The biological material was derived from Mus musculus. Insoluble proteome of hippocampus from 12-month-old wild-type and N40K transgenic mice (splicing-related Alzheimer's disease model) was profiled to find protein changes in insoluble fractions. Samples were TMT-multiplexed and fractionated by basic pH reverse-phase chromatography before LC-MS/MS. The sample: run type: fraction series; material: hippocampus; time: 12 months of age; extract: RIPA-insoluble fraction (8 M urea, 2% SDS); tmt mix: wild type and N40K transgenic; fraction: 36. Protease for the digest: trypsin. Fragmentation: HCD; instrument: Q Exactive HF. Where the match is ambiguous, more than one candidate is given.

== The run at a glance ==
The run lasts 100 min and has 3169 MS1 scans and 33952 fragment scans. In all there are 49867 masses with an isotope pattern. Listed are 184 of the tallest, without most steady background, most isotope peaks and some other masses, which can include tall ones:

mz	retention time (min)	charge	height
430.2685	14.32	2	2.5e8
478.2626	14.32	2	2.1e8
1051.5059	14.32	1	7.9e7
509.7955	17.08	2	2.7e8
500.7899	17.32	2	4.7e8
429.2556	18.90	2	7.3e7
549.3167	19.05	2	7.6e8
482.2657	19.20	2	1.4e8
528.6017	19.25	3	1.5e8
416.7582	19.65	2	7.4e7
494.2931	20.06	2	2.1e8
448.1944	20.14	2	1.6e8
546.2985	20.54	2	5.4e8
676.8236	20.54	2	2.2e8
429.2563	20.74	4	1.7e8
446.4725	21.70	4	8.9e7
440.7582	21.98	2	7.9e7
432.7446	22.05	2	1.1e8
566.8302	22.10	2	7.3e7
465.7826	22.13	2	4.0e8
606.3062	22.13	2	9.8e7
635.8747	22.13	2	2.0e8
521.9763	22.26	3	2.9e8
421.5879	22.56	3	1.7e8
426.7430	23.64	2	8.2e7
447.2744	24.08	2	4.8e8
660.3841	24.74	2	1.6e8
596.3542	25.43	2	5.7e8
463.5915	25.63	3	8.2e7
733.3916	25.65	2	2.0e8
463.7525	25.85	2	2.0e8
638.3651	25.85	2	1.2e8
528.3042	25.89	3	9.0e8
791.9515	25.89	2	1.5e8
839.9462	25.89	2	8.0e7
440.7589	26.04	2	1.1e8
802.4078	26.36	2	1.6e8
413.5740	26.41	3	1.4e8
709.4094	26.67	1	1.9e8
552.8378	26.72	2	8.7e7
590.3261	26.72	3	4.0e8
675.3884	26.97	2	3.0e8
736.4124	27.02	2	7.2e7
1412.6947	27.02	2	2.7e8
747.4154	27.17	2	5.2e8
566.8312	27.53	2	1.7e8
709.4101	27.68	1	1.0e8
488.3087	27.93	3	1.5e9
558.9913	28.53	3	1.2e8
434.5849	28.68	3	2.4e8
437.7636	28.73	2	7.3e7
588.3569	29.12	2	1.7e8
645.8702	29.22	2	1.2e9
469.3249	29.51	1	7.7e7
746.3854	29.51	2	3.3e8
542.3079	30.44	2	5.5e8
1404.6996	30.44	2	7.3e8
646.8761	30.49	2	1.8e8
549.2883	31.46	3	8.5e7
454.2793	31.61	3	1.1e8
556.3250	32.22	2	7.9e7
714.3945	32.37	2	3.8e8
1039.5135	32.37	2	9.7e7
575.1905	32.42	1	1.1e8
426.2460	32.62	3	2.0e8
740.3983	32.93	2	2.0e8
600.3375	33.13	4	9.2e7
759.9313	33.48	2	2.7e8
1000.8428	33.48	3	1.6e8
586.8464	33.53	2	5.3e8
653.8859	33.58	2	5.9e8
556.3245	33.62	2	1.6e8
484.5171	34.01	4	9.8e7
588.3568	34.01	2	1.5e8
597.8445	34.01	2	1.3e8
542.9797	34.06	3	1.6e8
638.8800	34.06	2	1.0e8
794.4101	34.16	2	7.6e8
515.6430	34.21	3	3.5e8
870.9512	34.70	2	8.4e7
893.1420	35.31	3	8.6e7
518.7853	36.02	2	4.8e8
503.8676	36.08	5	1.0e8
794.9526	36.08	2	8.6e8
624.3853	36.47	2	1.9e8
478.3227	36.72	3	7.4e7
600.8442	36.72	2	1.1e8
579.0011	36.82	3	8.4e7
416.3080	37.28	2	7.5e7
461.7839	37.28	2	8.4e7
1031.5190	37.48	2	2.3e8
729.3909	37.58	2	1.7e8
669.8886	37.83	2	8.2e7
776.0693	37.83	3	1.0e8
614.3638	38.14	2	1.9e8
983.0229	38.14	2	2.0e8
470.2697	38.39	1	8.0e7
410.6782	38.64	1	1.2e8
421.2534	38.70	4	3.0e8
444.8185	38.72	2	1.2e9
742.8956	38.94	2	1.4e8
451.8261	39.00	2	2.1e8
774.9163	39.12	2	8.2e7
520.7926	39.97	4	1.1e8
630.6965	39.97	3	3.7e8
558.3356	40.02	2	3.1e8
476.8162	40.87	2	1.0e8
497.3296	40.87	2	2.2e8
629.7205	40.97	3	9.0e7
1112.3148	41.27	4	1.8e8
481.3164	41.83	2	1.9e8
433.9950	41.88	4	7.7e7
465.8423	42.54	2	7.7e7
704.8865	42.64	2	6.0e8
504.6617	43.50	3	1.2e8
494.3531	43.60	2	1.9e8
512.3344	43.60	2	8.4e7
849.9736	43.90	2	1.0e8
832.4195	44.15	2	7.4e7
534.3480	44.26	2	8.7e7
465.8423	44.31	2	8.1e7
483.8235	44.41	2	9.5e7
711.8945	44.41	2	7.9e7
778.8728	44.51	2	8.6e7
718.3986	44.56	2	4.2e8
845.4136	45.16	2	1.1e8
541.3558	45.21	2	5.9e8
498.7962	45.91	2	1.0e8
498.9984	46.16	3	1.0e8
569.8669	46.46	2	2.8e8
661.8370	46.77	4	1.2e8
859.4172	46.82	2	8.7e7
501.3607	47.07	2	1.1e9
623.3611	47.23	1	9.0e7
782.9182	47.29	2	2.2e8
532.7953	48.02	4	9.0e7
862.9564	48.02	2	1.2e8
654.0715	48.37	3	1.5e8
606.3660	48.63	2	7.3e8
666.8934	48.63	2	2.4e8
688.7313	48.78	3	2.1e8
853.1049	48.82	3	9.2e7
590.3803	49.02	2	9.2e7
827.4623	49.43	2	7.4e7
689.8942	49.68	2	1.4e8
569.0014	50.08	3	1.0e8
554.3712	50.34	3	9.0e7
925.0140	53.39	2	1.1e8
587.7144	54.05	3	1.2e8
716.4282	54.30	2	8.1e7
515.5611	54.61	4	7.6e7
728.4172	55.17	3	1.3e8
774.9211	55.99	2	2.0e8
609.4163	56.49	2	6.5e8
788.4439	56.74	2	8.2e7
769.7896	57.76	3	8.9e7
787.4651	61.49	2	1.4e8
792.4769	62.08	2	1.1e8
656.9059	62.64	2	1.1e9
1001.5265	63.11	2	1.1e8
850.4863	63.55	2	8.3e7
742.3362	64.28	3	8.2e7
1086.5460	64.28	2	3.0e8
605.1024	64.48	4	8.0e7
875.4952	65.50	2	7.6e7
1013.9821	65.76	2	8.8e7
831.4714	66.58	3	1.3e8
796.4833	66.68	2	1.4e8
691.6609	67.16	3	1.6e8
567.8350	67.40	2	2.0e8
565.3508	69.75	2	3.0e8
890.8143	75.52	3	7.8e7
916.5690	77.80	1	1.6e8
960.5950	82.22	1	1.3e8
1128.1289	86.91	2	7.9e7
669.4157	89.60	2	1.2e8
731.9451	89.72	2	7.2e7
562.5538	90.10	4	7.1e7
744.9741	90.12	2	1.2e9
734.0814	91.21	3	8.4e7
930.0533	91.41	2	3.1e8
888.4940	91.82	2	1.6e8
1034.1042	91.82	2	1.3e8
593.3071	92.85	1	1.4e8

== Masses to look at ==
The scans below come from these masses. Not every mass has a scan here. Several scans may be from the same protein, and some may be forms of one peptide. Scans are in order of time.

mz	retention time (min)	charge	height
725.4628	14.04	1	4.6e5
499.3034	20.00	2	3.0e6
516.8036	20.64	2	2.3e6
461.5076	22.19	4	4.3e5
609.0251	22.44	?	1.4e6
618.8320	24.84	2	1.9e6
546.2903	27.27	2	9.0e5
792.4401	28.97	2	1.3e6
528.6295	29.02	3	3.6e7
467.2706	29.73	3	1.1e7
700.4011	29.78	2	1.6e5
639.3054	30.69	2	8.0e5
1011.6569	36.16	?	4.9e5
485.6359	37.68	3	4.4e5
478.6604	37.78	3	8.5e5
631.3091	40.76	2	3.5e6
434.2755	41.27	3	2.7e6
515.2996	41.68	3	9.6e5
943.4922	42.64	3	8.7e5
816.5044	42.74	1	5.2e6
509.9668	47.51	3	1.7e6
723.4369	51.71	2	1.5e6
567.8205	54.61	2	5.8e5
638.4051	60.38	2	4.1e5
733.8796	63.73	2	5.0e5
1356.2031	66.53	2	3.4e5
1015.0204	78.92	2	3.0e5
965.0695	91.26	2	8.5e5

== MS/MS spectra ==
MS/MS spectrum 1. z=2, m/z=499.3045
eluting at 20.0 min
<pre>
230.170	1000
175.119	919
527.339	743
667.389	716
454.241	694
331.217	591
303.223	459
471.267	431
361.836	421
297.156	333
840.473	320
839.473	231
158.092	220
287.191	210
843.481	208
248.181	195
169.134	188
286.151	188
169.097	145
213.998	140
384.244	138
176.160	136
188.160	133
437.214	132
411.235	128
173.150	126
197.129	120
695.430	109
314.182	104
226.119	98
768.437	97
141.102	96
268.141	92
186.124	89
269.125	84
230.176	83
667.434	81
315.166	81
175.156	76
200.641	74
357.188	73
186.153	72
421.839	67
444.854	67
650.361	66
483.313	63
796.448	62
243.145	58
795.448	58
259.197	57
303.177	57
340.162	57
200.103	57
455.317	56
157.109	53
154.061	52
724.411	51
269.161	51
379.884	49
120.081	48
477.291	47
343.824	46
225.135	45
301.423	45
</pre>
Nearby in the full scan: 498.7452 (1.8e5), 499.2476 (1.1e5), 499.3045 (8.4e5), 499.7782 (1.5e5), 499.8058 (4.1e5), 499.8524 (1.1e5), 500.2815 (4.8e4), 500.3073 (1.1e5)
Top hit: [TMT6plex]-TPVPAQR [0.95]
Protein: RAF proto-oncogene serine/threonine-protein kinase (Raf1, Q99N57)
Peaks accounted for: int PA-CO = 141.102; y1-H2O = 157.109; y1-NH3 = 158.092; int PA = 169.097; int PV-CO = 169.134; y1 = 175.119; int PV = 197.129; int AQ = 200.103; tag ion = 230.170; y2-NH3 = 286.151; int PAQ = 297.156; y2 = 303.177; a1 = 303.223; b1 = 331.217; y3-NH3 = 357.188; y4-NH3 = 454.241; y4 = 471.267; b3 = 527.339; y6-NH3 = 650.361; y6 = 667.389; a5 = 667.434; b5 = 695.430

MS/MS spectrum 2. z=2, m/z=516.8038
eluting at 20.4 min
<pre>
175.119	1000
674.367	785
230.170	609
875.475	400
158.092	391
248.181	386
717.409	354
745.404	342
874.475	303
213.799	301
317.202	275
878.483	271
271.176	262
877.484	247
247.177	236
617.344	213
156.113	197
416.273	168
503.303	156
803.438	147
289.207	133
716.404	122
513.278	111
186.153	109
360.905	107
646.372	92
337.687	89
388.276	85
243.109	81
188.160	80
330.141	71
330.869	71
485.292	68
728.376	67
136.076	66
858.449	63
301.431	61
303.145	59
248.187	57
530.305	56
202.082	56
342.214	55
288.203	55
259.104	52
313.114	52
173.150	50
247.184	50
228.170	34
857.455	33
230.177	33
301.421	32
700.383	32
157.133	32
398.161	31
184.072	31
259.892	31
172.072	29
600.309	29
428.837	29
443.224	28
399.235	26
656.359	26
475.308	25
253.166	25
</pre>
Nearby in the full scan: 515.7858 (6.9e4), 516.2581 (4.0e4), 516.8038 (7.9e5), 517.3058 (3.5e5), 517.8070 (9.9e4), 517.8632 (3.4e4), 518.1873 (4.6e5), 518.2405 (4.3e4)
Top hit: [TMT6plex]-SVSNGALR [0.99]
Protein: Tyrosine-protein phosphatase non-receptor type 14 (Ptpn14, Q62130)
Peaks accounted for: y1-NH3 = 158.092; int NG = 172.072; y1 = 175.119; int SN-H2O = 184.072; int SN = 202.082; tag ion = 230.170; int NGA = 243.109; int SNG = 259.104; y2-NH3 = 271.176; y2 = 288.203; a1 = 289.207; b1 = 317.202; int SNGA = 330.141; y3-NH3 = 342.214; a2 = 388.276; y4-NH3 = 399.235; b2 = 416.273; a3 = 475.308; b3-H2O = 485.292; b3 = 503.303; y5-NH3 = 513.278; y5 = 530.305; b4 = 617.344; a5 = 646.372; b5-H2O = 656.359; b5 = 674.367; y7 = 716.404; a6 = 717.409; b6-NH3 = 728.376; b6 = 745.404

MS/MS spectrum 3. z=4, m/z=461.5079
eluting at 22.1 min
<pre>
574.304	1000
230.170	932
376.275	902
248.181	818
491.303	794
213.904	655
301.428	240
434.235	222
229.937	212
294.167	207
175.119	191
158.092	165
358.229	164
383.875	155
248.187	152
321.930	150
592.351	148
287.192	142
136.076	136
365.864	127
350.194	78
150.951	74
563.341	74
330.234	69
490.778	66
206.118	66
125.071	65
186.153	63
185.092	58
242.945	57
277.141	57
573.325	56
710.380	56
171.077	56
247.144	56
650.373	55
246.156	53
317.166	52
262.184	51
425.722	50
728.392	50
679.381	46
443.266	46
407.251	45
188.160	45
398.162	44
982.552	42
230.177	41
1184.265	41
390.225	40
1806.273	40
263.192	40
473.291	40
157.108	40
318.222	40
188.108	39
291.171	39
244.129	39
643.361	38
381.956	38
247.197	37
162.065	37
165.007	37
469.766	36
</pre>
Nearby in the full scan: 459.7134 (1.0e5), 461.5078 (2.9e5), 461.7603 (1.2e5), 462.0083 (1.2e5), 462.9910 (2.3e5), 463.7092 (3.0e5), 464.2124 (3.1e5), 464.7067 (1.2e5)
Top hit: [TMT6plex]-GATDHRLPSSTDK[TMT6plex] [0.99]
Protein: Trafficking protein particle complex subunit 12 (Trappc12, Q8K2L8)
Peaks accounted for: tag ion = 230.170; y2++ = 246.156; b1 = 287.192; a2 = 330.234; b2 = 358.229; y1 = 376.275; int HRL = 407.251; b6-NH3++ = 425.722; b6++ = 434.235; y2-H2O = 473.291; b7++ = 490.778; y2 = 491.303; b4 = 574.304; y3 = 592.351; y4 = 679.381

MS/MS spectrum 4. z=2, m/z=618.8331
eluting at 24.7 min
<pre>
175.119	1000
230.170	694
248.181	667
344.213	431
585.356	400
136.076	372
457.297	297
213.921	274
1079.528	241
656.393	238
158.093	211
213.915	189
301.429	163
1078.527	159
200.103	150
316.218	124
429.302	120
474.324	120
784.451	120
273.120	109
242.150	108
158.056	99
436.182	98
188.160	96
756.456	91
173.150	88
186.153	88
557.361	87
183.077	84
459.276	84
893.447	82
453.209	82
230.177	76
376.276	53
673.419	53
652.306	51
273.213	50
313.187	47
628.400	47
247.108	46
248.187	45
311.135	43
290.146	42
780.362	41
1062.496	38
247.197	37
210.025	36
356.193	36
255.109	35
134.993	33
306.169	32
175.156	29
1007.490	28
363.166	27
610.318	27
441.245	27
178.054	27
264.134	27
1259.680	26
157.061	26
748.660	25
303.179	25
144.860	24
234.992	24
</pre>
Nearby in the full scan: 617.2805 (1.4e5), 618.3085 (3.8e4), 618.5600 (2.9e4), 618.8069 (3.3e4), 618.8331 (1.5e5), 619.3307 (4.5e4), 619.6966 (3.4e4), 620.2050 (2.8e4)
Top hit: [TMT6plex]-NLQAQYDR [0.99]
Protein: Vacuolar protein sorting-associated protein 33B (Vps33b, P59016)
Peaks accounted for: immonium Y = 136.076; y1-NH3 = 158.093; y1 = 175.119; int QA = 200.103; tag ion = 230.170; int LQ = 242.150; y2-NH3 = 273.120; y2 = 290.146; int LQA = 313.187; a1 = 316.218; b1 = 344.213; int AQY = 363.166; a2 = 429.302; y3-NH3 = 436.182; int LQAQ = 441.245; y3 = 453.209; b2 = 457.297; a3 = 557.361; b3 = 585.356; precursor-NH3++ = 610.318; a4 = 628.400; y5 = 652.306; b4 = 656.393; a5 = 756.456; y6 = 780.362; b5 = 784.451; y7 = 893.447

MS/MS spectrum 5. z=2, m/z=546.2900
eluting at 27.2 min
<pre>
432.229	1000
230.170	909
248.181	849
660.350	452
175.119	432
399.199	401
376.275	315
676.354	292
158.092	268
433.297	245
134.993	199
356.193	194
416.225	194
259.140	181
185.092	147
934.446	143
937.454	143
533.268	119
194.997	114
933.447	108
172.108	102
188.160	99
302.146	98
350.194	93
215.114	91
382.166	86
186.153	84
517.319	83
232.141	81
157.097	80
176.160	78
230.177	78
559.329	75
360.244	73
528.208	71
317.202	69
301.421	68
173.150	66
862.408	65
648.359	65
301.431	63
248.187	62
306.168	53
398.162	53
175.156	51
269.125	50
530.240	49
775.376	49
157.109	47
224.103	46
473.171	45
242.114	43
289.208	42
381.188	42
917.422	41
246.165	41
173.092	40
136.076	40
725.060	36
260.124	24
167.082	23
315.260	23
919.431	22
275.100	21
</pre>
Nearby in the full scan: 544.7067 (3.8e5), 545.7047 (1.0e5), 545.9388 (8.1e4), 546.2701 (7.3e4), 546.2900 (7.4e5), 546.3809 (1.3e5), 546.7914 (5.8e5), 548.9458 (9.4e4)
Top hit: [TMT6plex]-SDIMPSGR [0.98]
Protein: Isoform 2 of Pumilio homolog 2 (Pum2, Q80U58-2) (or a close relative)
Peaks accounted for: y1-H2O = 157.109; y1-NH3 = 158.092; y1 = 175.119; y2-NH3 = 215.114; int PSG-H2O = 224.103; tag ion = 230.170; y2 = 232.141; int PSG = 242.114; a1 = 289.208; y3-NH3 = 302.146; b1 = 317.202; y4-NH3 = 399.199; y4 = 416.225; b2 = 432.229; a3 = 517.319; y5-NH3 = 530.240; a4 = 648.359; y6 = 660.350; b4 = 676.354; y7 = 775.376

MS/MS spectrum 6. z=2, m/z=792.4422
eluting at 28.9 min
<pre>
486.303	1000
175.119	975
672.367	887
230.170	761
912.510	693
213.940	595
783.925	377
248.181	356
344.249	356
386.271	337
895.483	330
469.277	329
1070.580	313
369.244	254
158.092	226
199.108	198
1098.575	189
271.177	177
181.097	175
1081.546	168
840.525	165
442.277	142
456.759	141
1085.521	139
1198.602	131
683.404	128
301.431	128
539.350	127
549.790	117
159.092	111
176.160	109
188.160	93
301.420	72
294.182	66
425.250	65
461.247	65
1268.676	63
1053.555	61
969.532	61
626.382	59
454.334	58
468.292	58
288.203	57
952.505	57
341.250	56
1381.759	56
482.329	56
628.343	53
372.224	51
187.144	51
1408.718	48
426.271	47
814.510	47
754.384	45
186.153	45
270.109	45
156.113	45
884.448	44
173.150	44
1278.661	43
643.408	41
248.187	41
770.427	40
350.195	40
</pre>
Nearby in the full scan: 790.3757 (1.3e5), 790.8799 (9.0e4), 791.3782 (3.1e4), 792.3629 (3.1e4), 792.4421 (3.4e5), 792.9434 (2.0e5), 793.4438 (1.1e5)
Top hit: [TMT6plex]-RLGSGPDGEPTIR [0.99]
Protein: Protein kinase C gamma type (Prkcg, P63318)
Peaks accounted for: y1-NH3 = 158.092; y1 = 175.119; int PT-H2O = 181.097; int PT = 199.108; tag ion = 230.170; int GPD = 270.109; y2-NH3 = 271.177; y2 = 288.203; y3-NH3 = 372.224; b1 = 386.271; b7++ = 456.759; y4-H2O = 468.292; y4-NH3 = 469.277; b2-NH3 = 482.329; y4 = 486.303; b3-NH3 = 539.350; b9++ = 549.790; b4-NH3 = 626.382; b4 = 643.408; y6 = 672.367; b5-NH3 = 683.404; precursor-NH3++ = 783.925; y8 = 884.448; b7-NH3 = 895.483; b7 = 912.510; b8-NH3 = 952.505; b8 = 969.532; a9 = 1070.580; b9-NH3 = 1081.546; y11 = 1085.521; b9 = 1098.575; y12 = 1198.602; b11-H2O = 1278.661

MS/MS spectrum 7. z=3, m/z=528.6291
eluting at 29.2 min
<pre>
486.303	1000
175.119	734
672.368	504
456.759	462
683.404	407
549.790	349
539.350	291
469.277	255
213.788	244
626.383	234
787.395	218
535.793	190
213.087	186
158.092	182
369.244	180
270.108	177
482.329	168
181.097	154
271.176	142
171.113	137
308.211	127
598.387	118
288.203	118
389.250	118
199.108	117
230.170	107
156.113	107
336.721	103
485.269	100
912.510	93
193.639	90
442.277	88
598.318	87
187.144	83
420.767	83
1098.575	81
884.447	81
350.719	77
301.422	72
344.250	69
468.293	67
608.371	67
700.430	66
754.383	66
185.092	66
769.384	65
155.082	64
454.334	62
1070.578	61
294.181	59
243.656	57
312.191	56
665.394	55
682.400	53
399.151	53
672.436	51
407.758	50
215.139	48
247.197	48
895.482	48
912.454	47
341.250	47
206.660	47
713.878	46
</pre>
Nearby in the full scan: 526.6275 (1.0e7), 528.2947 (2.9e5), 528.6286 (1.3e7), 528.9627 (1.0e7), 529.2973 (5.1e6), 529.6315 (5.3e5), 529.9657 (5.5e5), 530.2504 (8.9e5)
The same neutral mass as scan 6, in a different charge state and at about the same time. The peaks in common include that scan's b7++, b9, b9++, y1, y2, y4, y6 and y8.
Top hit: [TMT6plex]-RLGSGPDGEPTIR [0.99]
Protein: Protein kinase C gamma type (Prkcg, P63318)
Peaks accounted for: int GP = 155.082; y1-NH3 = 158.092; int LG = 171.113; y1 = 175.119; int PT-H2O = 181.097; int PD-CO = 185.092; int TI-CO = 187.144; b1++ = 193.639; int PT = 199.108; int PD = 213.087; int TI = 215.139; tag ion = 230.170; y4++ = 243.656; int GPD = 270.108; y2-NH3 = 271.176; y2 = 288.203; int PTI-H2O = 294.181; int PTI = 312.191; b5++ = 350.719; y3 = 389.250; int PDGE = 399.151; b7++ = 456.759; y4-H2O = 468.293; y4-NH3 = 469.277; b2-NH3 = 482.329; b8++ = 485.269; y4 = 486.303; b3-NH3 = 539.350; b9++ = 549.790; b10++ = 598.318; b4-NH3 = 626.383; y6 = 672.368; a5 = 672.436; b5-NH3 = 683.404; b5 = 700.430; y7-H2O = 769.384; y7 = 787.395; y8 = 884.447; b7-NH3 = 895.482; b7 = 912.510; a9 = 1070.578; b9 = 1098.575

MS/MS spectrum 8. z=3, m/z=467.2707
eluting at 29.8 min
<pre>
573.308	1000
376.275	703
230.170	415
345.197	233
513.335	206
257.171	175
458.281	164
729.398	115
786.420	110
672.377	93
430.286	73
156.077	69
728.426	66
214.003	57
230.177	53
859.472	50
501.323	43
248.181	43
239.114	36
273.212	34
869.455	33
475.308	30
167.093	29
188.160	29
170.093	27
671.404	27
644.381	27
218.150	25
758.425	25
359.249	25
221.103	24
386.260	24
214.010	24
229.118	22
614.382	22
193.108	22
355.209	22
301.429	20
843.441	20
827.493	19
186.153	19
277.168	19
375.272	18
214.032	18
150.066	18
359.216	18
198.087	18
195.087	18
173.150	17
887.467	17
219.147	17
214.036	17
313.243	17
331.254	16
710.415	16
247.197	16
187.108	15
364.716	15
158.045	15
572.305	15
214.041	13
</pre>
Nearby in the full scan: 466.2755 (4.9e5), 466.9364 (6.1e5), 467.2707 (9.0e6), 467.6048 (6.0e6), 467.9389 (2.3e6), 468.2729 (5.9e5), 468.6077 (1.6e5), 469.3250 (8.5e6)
Top hit: [TMT6plex]-DLDVGGTHK[TMT6plex] [0.99]
Protein: DnaJ homolog subfamily B member 2 (Dnajb2, Q9QYI5)
Peaks accounted for: int TH-H2O = 221.103; int LD = 229.118; tag ion = 230.170; int TH = 239.114; y2++ = 257.171; b1 = 345.197; y1-NH3 = 359.249; y5++ = 364.716; y1 = 376.275; a2 = 430.286; b2 = 458.281; y2 = 513.335; b3 = 573.308; y3 = 614.382; a4 = 644.381; y4 = 671.404; b4 = 672.377; y5-H2O = 710.415; y5 = 728.426; b5 = 729.398; a6 = 758.425; b6 = 786.420; y6 = 827.493; a7 = 859.472; b7-H2O = 869.455; b7 = 887.467

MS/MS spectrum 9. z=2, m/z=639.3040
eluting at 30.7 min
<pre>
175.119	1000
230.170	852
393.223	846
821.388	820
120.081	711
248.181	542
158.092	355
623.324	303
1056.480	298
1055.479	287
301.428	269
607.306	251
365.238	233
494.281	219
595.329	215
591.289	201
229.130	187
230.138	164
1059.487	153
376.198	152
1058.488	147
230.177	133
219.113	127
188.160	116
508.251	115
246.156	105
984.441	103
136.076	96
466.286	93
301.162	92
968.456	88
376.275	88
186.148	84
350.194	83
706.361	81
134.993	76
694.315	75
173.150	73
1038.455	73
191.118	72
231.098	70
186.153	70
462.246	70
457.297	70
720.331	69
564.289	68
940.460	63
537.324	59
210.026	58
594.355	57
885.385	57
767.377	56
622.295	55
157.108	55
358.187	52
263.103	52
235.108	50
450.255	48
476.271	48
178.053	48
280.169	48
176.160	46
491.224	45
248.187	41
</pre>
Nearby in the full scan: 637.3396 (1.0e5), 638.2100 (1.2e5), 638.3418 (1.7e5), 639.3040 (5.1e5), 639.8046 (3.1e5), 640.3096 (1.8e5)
Top hit: [TMT6plex]-YTEM[Oxidation]DFAR [0.99]
Protein: mRNA turnover protein 4 homolog (Mrto4, Q9D0I8)
Peaks accounted for: immonium F = 120.081; immonium Y = 136.076; y1-H2O = 157.108; y1-NH3 = 158.092; y1 = 175.119; int FA-CO = 191.118; int FA = 219.113; y2-NH3 = 229.130; tag ion = 230.170; int TE = 231.098; int DF-CO = 235.108; y2 = 246.156; int DF = 263.103; a1 = 365.238; y3-NH3 = 376.198; y3 = 393.223; a2 = 466.286; b2-H2O = 476.271; y4-NH3 = 491.224; b2 = 494.281; y4 = 508.251; y5-CH4SO = 591.289; a3 = 595.329; precursor-CH4SO++ = 607.306; b3 = 623.324; b4-CH4SO = 706.361; y6-CH4SO = 720.331; b5-CH4SO = 821.388; b5 = 885.385; b6-CH4SO = 968.456

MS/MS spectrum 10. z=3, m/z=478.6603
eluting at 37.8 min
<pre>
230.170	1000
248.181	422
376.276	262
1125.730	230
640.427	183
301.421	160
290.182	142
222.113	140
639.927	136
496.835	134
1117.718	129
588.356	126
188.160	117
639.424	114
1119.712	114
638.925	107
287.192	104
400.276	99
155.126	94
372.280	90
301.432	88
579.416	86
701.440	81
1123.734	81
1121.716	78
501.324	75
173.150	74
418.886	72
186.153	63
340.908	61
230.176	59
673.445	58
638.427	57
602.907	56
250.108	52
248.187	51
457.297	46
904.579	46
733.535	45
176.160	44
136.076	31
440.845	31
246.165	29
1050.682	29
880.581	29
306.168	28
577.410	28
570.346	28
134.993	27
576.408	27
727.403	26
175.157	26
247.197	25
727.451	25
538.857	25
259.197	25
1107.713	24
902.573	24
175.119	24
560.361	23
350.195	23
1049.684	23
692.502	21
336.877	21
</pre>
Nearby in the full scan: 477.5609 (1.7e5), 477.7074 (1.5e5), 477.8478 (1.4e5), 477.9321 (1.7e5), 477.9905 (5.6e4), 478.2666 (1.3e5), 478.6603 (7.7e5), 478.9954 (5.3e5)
Top hit: [TMT6plex]-GLTSIK[TMT6plex]K[TMT6plex] [0.90]
Protein: Dystonin (Dst, Q91ZU6)
Peaks accounted for: tag ion = 230.170; a1 = 259.197; b1 = 287.192; a2 = 372.280; y1 = 376.276; b2 = 400.276; b3 = 501.324; a4 = 560.361; b4-H2O = 570.346; b4 = 588.356; a5 = 673.445; b5 = 701.440; y2 = 733.535

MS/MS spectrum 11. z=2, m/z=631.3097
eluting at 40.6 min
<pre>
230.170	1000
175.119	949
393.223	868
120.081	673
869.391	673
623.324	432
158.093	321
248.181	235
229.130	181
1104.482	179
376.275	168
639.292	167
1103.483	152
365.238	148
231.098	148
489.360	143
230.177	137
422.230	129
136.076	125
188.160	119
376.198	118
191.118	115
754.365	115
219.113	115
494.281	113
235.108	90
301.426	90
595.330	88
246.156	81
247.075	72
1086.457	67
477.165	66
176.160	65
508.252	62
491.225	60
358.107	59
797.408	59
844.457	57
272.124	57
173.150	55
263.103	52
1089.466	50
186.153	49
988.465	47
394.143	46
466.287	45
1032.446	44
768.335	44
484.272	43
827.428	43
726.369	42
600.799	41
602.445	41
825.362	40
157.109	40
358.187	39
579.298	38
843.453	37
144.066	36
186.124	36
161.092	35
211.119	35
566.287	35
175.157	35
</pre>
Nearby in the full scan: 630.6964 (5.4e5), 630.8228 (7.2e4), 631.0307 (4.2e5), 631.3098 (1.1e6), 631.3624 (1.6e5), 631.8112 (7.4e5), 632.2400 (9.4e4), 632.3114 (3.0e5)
Compared with scan 9, this peptide measures about 15.99 Da lighter. The peaks in common include scan 9's b2, b3, y1, y2, y3 and y4. Moved by the same mass: that scan's b5 to 869.391.
Top hit: [TMT6plex]-YTEMDFAR [0.99]
Protein: mRNA turnover protein 4 homolog (Mrto4, Q9D0I8)
Peaks accounted for: immonium F = 120.081; immonium Y = 136.076; y1-H2O = 157.109; y1-NH3 = 158.093; y1 = 175.119; int FA-CO = 191.118; int FA = 219.113; y2-NH3 = 229.130; tag ion = 230.170; int TE = 231.098; int DF-CO = 235.108; y2 = 246.156; int MD = 247.075; int DF = 263.103; a1 = 365.238; y3-NH3 = 376.198; y3 = 393.223; int MDF = 394.143; a2 = 466.287; int TEMD = 477.165; y4-NH3 = 491.225; b2 = 494.281; y4 = 508.252; a3 = 595.330; b3 = 623.324; y5 = 639.292; a4 = 726.369; b4 = 754.365; y6 = 768.335; b5 = 869.391

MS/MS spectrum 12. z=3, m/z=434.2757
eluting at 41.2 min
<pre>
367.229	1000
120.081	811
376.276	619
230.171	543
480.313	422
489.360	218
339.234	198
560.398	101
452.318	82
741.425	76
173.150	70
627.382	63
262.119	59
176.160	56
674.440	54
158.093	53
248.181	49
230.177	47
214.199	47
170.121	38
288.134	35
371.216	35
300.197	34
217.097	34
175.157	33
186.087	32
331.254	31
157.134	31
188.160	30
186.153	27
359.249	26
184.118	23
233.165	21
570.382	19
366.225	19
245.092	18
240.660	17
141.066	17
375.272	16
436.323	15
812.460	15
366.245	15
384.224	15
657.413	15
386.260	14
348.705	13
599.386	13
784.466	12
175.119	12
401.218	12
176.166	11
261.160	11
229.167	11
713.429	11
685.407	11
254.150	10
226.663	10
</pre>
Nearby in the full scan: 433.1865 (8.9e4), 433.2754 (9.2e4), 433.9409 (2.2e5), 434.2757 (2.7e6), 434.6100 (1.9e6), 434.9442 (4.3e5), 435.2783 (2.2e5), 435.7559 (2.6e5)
Top hit: [TMT6plex]-HIFNAIK[TMT6plex] [0.99]
Protein: Rab5 GDP/GTP exchange factor (Rabgef1, Q9JM13)
Peaks accounted for: immonium F = 120.081; int NA-CO = 158.093; b1++ = 184.118; int NA = 186.087; tag ion = 230.171; int IF-CO = 233.165; b2++ = 240.660; int IF = 261.160; int FN = 262.119; a1 = 339.234; y1-NH3 = 359.249; b1 = 367.229; b4++ = 371.216; y1 = 376.276; a2 = 452.318; b2 = 480.313; y2 = 489.360; y3 = 560.398; a3 = 599.386; b3 = 627.382; y4-NH3 = 657.413; y4 = 674.440; a4 = 713.429; b4 = 741.425; a5 = 784.466; b5 = 812.460

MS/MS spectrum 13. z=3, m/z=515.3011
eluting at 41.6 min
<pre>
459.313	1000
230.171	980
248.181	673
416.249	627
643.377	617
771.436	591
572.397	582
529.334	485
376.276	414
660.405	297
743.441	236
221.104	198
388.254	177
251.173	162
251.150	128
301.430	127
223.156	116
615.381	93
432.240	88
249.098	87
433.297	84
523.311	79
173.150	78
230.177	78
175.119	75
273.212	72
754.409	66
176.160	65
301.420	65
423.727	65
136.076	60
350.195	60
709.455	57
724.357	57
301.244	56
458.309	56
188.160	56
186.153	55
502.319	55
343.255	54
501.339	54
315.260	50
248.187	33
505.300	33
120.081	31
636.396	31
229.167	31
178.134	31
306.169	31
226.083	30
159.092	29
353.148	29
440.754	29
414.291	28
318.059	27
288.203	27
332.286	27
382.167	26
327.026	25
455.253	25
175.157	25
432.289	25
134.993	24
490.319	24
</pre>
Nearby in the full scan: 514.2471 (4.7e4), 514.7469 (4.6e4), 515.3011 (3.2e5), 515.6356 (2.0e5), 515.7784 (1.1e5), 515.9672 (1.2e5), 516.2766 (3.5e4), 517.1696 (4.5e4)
Top hit: [TMT6plex]-WINQHLM[Oxidation]K[TMT6plex] [0.99]
Protein: Dystonin (Dst, Q91ZU6)
Peaks accounted for: immonium W = 159.092; tag ion = 230.171; y1 = 376.276; a1 = 388.254; b1 = 416.249; y2-CH4SO = 459.313; a2 = 501.339; y2-H2O = 505.300; y2 = 523.311; b2 = 529.334; y3-CH4SO = 572.397; a3 = 615.381; y3 = 636.396; b3 = 643.377; y4-CH4SO = 709.455; a4 = 743.441; b4-NH3 = 754.409; b4 = 771.436

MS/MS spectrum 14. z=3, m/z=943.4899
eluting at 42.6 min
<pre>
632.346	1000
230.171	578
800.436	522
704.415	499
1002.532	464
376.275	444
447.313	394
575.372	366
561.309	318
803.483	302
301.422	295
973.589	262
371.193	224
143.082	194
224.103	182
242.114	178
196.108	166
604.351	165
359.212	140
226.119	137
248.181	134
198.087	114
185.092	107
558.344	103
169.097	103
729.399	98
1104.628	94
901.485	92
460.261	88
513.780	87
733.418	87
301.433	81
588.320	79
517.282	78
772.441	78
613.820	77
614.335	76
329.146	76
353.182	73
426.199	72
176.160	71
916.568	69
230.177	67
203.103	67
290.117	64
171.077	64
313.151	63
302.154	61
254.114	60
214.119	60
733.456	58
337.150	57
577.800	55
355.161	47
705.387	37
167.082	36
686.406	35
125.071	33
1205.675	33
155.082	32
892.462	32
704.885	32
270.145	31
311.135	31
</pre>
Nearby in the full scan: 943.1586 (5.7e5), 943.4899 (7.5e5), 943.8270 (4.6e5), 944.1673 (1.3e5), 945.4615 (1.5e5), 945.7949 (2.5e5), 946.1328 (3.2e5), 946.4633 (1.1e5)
Top hit: [TMT6plex]-Q[Deamidated]TTAPATM[Oxidation]STAASGTTMGLVEQAK[TMT6plex] [0.99]
Protein: Calcium/calmodulin-dependent protein kinase type II subunit beta (Camk2b, P28652)
Peaks accounted for: int AA = 143.082; int AP = 169.097; int TT-H2O = 185.092; int TT = 203.103; tag ion = 230.171; int TAP = 270.145; int TMG = 290.117; int MGL = 302.154; int EQA-H2O = 311.135; int EQA = 329.146; b1 = 359.212; int TTAP = 371.193; y1 = 376.275; y2 = 447.313; b2 = 460.261; y3-NH3 = 558.344; b3 = 561.309; y3 = 575.372; a4 = 604.351; b4-H2O = 614.335; b4 = 632.346; y4-H2O = 686.406; y4 = 704.415; b5 = 729.399; a6 = 772.441; b6 = 800.436; y5 = 803.483; b7 = 901.485; y6 = 916.568; y7 = 973.589; y8 = 1104.628; y9 = 1205.675

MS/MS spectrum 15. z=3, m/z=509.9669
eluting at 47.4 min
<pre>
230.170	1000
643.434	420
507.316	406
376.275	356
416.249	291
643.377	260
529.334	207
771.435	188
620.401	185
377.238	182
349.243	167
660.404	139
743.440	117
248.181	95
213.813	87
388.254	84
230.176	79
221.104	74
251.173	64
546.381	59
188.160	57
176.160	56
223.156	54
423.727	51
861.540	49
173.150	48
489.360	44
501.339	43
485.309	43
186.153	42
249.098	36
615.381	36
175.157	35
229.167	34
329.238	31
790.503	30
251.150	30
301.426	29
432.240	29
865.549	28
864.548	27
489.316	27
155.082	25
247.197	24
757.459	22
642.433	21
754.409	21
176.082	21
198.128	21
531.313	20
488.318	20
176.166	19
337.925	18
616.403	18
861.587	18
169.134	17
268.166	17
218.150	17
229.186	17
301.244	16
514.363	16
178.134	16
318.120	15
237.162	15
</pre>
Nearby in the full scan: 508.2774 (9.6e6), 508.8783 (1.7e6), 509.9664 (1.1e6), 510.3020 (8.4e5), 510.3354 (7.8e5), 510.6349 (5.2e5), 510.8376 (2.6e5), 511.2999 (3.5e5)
Compared with scan 13, this peptide measures about 16.00 Da lighter. The peaks in common include scan 13's b1, b2, b3, b4 and y1. Shifted by that mass: scan 13's y2 to 507.316, y3 to 620.401.
Top hit: [TMT6plex]-WINQHLMK[TMT6plex] [0.99]
Protein: Dystonin (Dst, Q91ZU6)
Peaks accounted for: tag ion = 230.170; y1 = 376.275; a1 = 388.254; b1 = 416.249; a2 = 501.339; y2 = 507.316; b2 = 529.334; a3 = 615.381; y3 = 620.401; b3 = 643.377; a4 = 743.440; b4-NH3 = 754.409; y4 = 757.459; b4 = 771.435

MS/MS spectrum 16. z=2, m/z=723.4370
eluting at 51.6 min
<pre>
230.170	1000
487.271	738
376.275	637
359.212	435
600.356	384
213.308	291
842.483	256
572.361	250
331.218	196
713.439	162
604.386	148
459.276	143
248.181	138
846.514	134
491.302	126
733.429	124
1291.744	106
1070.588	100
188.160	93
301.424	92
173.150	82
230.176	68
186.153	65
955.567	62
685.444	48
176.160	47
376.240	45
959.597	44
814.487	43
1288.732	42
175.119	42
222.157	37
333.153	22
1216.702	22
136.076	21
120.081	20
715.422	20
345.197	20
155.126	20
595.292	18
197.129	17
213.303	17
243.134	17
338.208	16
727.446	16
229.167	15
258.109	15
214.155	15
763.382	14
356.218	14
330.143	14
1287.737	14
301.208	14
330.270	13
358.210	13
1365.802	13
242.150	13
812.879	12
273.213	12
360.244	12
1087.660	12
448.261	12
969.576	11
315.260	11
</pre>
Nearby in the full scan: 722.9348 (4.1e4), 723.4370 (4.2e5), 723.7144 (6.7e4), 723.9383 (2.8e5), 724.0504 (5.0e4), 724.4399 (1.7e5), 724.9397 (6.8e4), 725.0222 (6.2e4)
Top hit: [TMT6plex]-EQIIELDK[TMT6plex] [0.99]
Protein: Dystonin (Dst, Q91ZU6)
Peaks accounted for: int QI-CO = 214.155; tag ion = 230.170; int QI = 242.150; int IE = 243.134; a1 = 331.218; int IIE-H2O = 338.208; int IIE = 356.218; y4-H2O++ = 358.210; b1 = 359.212; y1 = 376.275; a2 = 459.276; b2 = 487.271; y2 = 491.302; a3 = 572.361; b3 = 600.356; y3 = 604.386; a4 = 685.444; b4 = 713.439; y4-H2O = 715.422; y4 = 733.429; a5 = 814.487; b5 = 842.483; y5 = 846.514; b6 = 955.567; y6 = 959.597; b7 = 1070.588; y7 = 1087.660

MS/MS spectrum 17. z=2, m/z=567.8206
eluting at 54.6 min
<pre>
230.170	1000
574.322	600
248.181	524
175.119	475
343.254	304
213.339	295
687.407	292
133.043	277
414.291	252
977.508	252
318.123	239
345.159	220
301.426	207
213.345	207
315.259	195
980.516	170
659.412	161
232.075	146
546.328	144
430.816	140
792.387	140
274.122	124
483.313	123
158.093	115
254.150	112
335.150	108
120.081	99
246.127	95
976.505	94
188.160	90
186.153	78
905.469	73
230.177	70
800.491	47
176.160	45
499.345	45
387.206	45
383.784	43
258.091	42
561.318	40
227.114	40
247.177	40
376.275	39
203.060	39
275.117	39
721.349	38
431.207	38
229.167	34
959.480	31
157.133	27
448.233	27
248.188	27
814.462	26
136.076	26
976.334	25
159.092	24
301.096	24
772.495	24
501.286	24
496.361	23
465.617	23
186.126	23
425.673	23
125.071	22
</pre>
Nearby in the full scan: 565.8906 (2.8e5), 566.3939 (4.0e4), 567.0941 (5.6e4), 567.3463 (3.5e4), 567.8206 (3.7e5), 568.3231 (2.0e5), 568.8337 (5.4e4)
Top hit: [TMT6plex]-LAC[Carbamidomethyl]LLC[Carbamidomethyl]R [0.99]
Protein: RNA-binding protein 10 (Rbm10, Q99KG3)
Peaks accounted for: immonium C(cam) = 133.043; y1-NH3 = 158.093; y1 = 175.119; tag ion = 230.170; a1 = 315.259; y2-NH3 = 318.123; y2 = 335.150; b1 = 343.254; int AC[Carbamidomethyl]L = 345.159; int C[Carbamidomethyl]LL = 387.206; b2 = 414.291; y3-NH3 = 431.207; y3 = 448.233; a3 = 546.328; y4 = 561.318; b3 = 574.322; a4 = 659.412; b4 = 687.407; y5 = 721.349; a5 = 772.495; y6 = 792.387; b5 = 800.491

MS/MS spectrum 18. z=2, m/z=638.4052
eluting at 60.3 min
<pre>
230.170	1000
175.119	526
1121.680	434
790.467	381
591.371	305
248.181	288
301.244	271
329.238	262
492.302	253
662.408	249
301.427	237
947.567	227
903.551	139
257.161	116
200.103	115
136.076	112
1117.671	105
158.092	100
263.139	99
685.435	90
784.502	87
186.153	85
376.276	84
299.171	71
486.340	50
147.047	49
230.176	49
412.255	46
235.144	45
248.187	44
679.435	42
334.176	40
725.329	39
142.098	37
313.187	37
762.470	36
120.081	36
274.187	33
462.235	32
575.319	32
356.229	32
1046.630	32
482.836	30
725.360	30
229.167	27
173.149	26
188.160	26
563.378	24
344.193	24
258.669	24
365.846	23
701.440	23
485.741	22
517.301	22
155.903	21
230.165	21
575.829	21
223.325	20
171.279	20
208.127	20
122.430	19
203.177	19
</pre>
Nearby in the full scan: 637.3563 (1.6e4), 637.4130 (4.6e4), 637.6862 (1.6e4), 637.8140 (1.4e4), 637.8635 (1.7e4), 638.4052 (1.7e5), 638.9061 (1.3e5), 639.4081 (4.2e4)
Top hit: [TMT6plex]-VYVAQLVVR [0.99]
Protein: Gap junction gamma-2 protein (Gjc2, Q8BQU6)
Peaks accounted for: immonium Y = 136.076; y1-NH3 = 158.092; y1 = 175.119; int AQ = 200.103; tag ion = 230.170; int YV-CO = 235.144; y2-NH3 = 257.161; int YV = 263.139; y2 = 274.187; int VAQ = 299.171; a1 = 301.244; int AQL = 313.187; b1 = 329.238; int YVA = 334.176; y3-NH3 = 356.229; int VAQL = 412.255; int YVAQ = 462.235; y4 = 486.340; b2 = 492.302; a3 = 563.378; b3 = 591.371; b4 = 662.408; y6 = 685.435; a5 = 762.470; y7 = 784.502; b5 = 790.467; b6 = 903.551; y8 = 947.567

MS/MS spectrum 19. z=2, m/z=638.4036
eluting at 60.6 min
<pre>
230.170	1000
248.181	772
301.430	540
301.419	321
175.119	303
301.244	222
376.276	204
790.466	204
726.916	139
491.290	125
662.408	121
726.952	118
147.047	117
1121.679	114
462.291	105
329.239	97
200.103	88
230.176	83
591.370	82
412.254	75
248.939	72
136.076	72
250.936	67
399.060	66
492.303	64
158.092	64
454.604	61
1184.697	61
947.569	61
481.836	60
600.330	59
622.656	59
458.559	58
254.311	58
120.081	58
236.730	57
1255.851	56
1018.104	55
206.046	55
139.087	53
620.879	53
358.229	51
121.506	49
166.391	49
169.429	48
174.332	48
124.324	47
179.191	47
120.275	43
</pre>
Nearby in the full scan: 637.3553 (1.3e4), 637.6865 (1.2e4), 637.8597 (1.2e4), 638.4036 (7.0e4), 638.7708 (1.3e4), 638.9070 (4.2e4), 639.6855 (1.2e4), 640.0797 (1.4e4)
The same precursor as scan 18 and at about the same time. The peaks in common include that scan's b1, b2, b3, b4, b5, y1 and y8.
Top hit: [TMT6plex]-VYVAQLVVR [0.99]
Protein: Gap junction gamma-2 protein (Gjc2, Q8BQU6)
Peaks accounted for: immonium Y = 136.076; y1-NH3 = 158.092; y1 = 175.119; tag ion = 230.170; a1 = 301.244; b1 = 329.239; b2 = 492.303; b3 = 591.370; b4 = 662.408; b5 = 790.466; y8 = 947.569

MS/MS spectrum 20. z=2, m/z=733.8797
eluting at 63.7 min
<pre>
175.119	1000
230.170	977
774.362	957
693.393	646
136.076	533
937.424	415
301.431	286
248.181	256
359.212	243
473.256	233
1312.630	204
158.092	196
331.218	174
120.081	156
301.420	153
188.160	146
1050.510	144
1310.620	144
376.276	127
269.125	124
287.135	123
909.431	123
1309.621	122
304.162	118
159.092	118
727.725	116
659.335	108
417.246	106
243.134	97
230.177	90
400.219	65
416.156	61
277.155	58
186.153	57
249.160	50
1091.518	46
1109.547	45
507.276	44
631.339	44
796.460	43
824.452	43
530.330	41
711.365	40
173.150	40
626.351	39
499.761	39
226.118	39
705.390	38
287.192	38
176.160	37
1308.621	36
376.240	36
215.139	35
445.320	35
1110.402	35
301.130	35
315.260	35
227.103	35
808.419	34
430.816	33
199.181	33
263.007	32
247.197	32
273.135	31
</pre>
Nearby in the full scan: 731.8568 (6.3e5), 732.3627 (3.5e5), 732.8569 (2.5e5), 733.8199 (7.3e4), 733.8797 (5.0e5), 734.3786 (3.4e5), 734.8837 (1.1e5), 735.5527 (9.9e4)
Top hit: [TMT6plex]-ENWDYLLER [0.99]
Protein: Spectrin alpha chain, erythrocytic 1 (Spta1, P08032)
Peaks accounted for: immonium Y = 136.076; y1-NH3 = 158.092; immonium W = 159.092; y1 = 175.119; int LE-CO = 215.139; tag ion = 230.170; int LE = 243.134; int YL-CO = 249.160; int NW-CO = 273.135; int YL = 277.155; y2-NH3 = 287.135; int NW = 301.130; y2 = 304.162; a1 = 331.218; b1 = 359.212; y3-NH3 = 400.219; int NWD = 416.156; y3 = 417.246; b2 = 473.256; y4 = 530.330; a3 = 631.339; b3 = 659.335; y5 = 693.393; b4 = 774.362; y6 = 808.419; a5 = 909.431; b5 = 937.424; b6 = 1050.510; y8-NH3 = 1091.518

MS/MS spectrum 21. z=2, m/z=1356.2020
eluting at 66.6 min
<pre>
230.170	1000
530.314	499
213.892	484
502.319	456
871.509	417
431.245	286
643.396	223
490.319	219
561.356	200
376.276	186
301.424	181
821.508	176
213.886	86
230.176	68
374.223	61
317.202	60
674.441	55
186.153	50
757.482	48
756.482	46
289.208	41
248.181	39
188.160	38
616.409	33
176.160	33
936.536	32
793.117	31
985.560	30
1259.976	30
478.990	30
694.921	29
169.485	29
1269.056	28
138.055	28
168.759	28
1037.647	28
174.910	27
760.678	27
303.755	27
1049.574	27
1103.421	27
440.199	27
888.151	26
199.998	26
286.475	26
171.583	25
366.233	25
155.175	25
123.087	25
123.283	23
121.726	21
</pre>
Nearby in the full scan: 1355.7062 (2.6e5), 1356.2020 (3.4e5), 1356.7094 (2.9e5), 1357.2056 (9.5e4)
Top hit: [TMT6plex]-SGGVILN[Deamidated]GEGTDTNTQDFLANK[TMT6plex] isolated at M+1 [0.90]
Protein: Dystonin (Dst, Q91ZU6)
Peaks accounted for: tag ion = 230.170; a1 = 289.208; b1 = 317.202; b2 = 374.223; y1 = 376.276; b3 = 431.245; y2 = 490.319; a4 = 502.319; b4 = 530.314; y3 = 561.356; b5 = 643.396; y4 = 674.441; b6 = 756.482; b6 isotope = 757.482; y5 = 821.508; b7 = 871.509; y6 = 936.536

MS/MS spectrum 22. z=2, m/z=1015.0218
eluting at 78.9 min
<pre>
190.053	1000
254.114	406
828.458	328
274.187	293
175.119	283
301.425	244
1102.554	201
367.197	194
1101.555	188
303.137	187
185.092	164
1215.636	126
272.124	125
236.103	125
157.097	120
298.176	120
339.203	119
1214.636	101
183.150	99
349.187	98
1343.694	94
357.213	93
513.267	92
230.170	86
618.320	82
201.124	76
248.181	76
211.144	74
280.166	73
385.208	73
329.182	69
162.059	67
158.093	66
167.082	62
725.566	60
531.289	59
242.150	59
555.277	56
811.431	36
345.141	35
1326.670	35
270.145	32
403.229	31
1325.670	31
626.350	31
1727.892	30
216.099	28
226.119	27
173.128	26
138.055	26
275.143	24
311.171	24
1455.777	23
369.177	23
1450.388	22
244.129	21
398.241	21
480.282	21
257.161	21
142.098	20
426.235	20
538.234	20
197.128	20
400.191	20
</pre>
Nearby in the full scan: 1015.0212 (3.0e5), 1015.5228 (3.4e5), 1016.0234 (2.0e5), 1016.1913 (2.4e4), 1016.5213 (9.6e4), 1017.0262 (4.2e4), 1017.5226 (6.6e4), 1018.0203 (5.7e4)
Top hit: [Acetyl]-M[Oxidation]LPSSIQISGEPLSGAEVR [0.99]
Protein: Leucine-rich repeat-containing protein 73 (Lrrc73, B2RWC4)
Peaks accounted for: int PS-CO = 157.097; y1-NH3 = 158.093; a1 = 162.059; int PS-H2O = 167.082; int SI-CO = 173.128; y1 = 175.119; int LP-CO = 183.150; int PS = 185.092; b1 = 190.053; int SI = 201.124; int LP = 211.144; int SGA = 216.099; int IQ = 242.150; int PSS-H2O = 254.114; y2-NH3 = 257.161; int PSS = 272.124; y2 = 274.187; a2 = 275.143; int LPS-H2O = 280.166; int LPS = 298.176; b2 = 303.137; int SIQ-H2O = 311.171; int SIQ = 329.182; int SGAE = 345.141; int LPSS = 385.208; b3 = 400.191; y3 = 403.229; int PLSGA = 426.235; int PSSIQ = 513.267; y5 = 531.289; int PLSGAE = 555.277; y6 = 618.320; int PSSIQI = 626.350; y8-NH3 = 811.431; y8 = 828.458; y11 = 1101.555; y11 isotope = 1102.554; y12 = 1214.636; y12 isotope = 1215.636; y13-NH3 = 1325.670; y13-NH3 isotope = 1326.670; y14 = 1455.777

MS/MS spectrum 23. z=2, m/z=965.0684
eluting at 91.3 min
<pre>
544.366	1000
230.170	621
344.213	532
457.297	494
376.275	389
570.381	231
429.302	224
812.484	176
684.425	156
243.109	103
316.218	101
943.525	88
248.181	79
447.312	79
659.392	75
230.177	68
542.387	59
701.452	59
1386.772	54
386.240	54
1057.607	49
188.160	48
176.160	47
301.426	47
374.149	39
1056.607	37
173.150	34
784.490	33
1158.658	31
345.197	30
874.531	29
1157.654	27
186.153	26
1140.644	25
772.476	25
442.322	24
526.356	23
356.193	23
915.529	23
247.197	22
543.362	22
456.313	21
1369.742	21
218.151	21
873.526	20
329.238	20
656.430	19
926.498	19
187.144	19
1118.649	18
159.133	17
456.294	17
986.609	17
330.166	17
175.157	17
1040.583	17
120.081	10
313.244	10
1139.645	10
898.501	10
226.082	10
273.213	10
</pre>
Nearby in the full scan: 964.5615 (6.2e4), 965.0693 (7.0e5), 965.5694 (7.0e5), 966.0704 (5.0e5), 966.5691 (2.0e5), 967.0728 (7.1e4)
Top hit: [TMT6plex]-NLINQMLTIN[Deamidated]PAK[TMT6plex] [0.99]
Protein: Calcium/calmodulin-dependent protein kinase type II subunit beta (Camk2b, P28652) (or a close relative)
Peaks accounted for: tag ion = 230.170; int NQ = 243.109; a1 = 316.218; int TIN[Deamidated] = 330.166; b1 = 344.213; int INQ = 356.193; int NQM = 374.149; y1 = 376.275; a2 = 429.302; y2 = 447.312; b2 = 457.297; y3-H2O = 526.356; a3 = 542.387; y3 = 544.366; b3 = 570.381; a4 = 656.430; y4 = 659.392; b4 = 684.425; y5 = 772.476; a5 = 784.490; b5 = 812.484; y6 = 873.526; a6 = 915.529; b6-NH3 = 926.498; b6 = 943.525; y7 = 986.609; b7 = 1056.607; b8-H2O = 1139.645; b8 = 1157.654; b8 isotope = 1158.658

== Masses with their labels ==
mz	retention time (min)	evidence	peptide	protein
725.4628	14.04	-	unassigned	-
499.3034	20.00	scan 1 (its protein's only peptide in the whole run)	[TMT6plex]-TPVPAQR	Raf1 (rests on one peptide)
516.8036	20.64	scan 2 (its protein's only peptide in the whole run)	[TMT6plex]-SVSNGALR	Ptpn14 (rests on one peptide)
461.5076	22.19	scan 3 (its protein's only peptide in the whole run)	[TMT6plex]-GATDHRLPSSTDK[TMT6plex]	Trappc12 (rests on one peptide)
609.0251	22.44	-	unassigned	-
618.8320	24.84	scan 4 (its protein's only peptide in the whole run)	[TMT6plex]-NLQAQYDR	Vps33b (rests on one peptide)
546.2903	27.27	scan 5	[TMT6plex]-SDIMPSGR	Pum2 (or a close relative)
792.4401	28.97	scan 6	[TMT6plex]-RLGSGPDGEPTIR	Prkcg
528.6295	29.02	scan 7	[TMT6plex]-RLGSGPDGEPTIR	Prkcg
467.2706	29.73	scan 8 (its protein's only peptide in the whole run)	[TMT6plex]-DLDVGGTHK[TMT6plex]	Dnajb2 (rests on one peptide)
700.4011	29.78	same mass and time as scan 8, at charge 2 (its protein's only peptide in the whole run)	[TMT6plex]-DLDVGGTHK[TMT6plex]	Dnajb2 (rests on one peptide)
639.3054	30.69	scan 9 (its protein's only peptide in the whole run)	[TMT6plex]-YTEM[Oxidation]DFAR	Mrto4 (rests on one peptide)
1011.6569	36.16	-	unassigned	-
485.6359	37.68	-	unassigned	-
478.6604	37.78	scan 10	[TMT6plex]-GLTSIK[TMT6plex]K[TMT6plex]	Dst
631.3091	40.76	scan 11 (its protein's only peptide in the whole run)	[TMT6plex]-YTEMDFAR	Mrto4 (rests on one peptide)
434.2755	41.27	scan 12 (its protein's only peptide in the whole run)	[TMT6plex]-HIFNAIK[TMT6plex]	Rabgef1 (rests on one peptide)
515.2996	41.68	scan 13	[TMT6plex]-WINQHLM[Oxidation]K[TMT6plex]	Dst
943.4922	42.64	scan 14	[TMT6plex]-Q[Deamidated]TTAPATM[Oxidation]STAASGTTMGLVEQAK[TMT6plex]	Camk2b
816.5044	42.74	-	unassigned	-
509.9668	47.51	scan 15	[TMT6plex]-WINQHLMK[TMT6plex]	Dst
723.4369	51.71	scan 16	[TMT6plex]-EQIIELDK[TMT6plex]	Dst
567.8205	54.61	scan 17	[TMT6plex]-LAC[Carbamidomethyl]LLC[Carbamidomethyl]R	Rbm10
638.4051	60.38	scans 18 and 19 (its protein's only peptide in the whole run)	[TMT6plex]-VYVAQLVVR	Gjc2 (rests on one peptide)
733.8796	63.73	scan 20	[TMT6plex]-ENWDYLLER	Spta1
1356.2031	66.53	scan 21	[TMT6plex]-SGGVILN[Deamidated]GEGTDTNTQDFLANK[TMT6plex] isolated at M+1	Dst
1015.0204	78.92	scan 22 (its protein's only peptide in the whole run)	[Acetyl]-M[Oxidation]LPSSIQISGEPLSGAEVR	Lrrc73 (rests on one peptide)
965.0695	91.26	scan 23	[TMT6plex]-NLINQMLTIN[Deamidated]PAK[TMT6plex]	Camk2b (or a close relative)

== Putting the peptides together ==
- Scans 10, 13, 15, 16 and 21: 4 peptides of Dystonin (Dst, Q91ZU6). These scans cover residues 44-51, 4388-4416 and 6472-6479 of its 7393 residues.
- Scans 14 and 23: 2 peptides of Calcium/calmodulin-dependent protein kinase type II subunit beta (Camk2b, P28652). These scans cover residues 247-259 and 319-342 of its 542 residues. 1 of the peptides could also come from a close relative.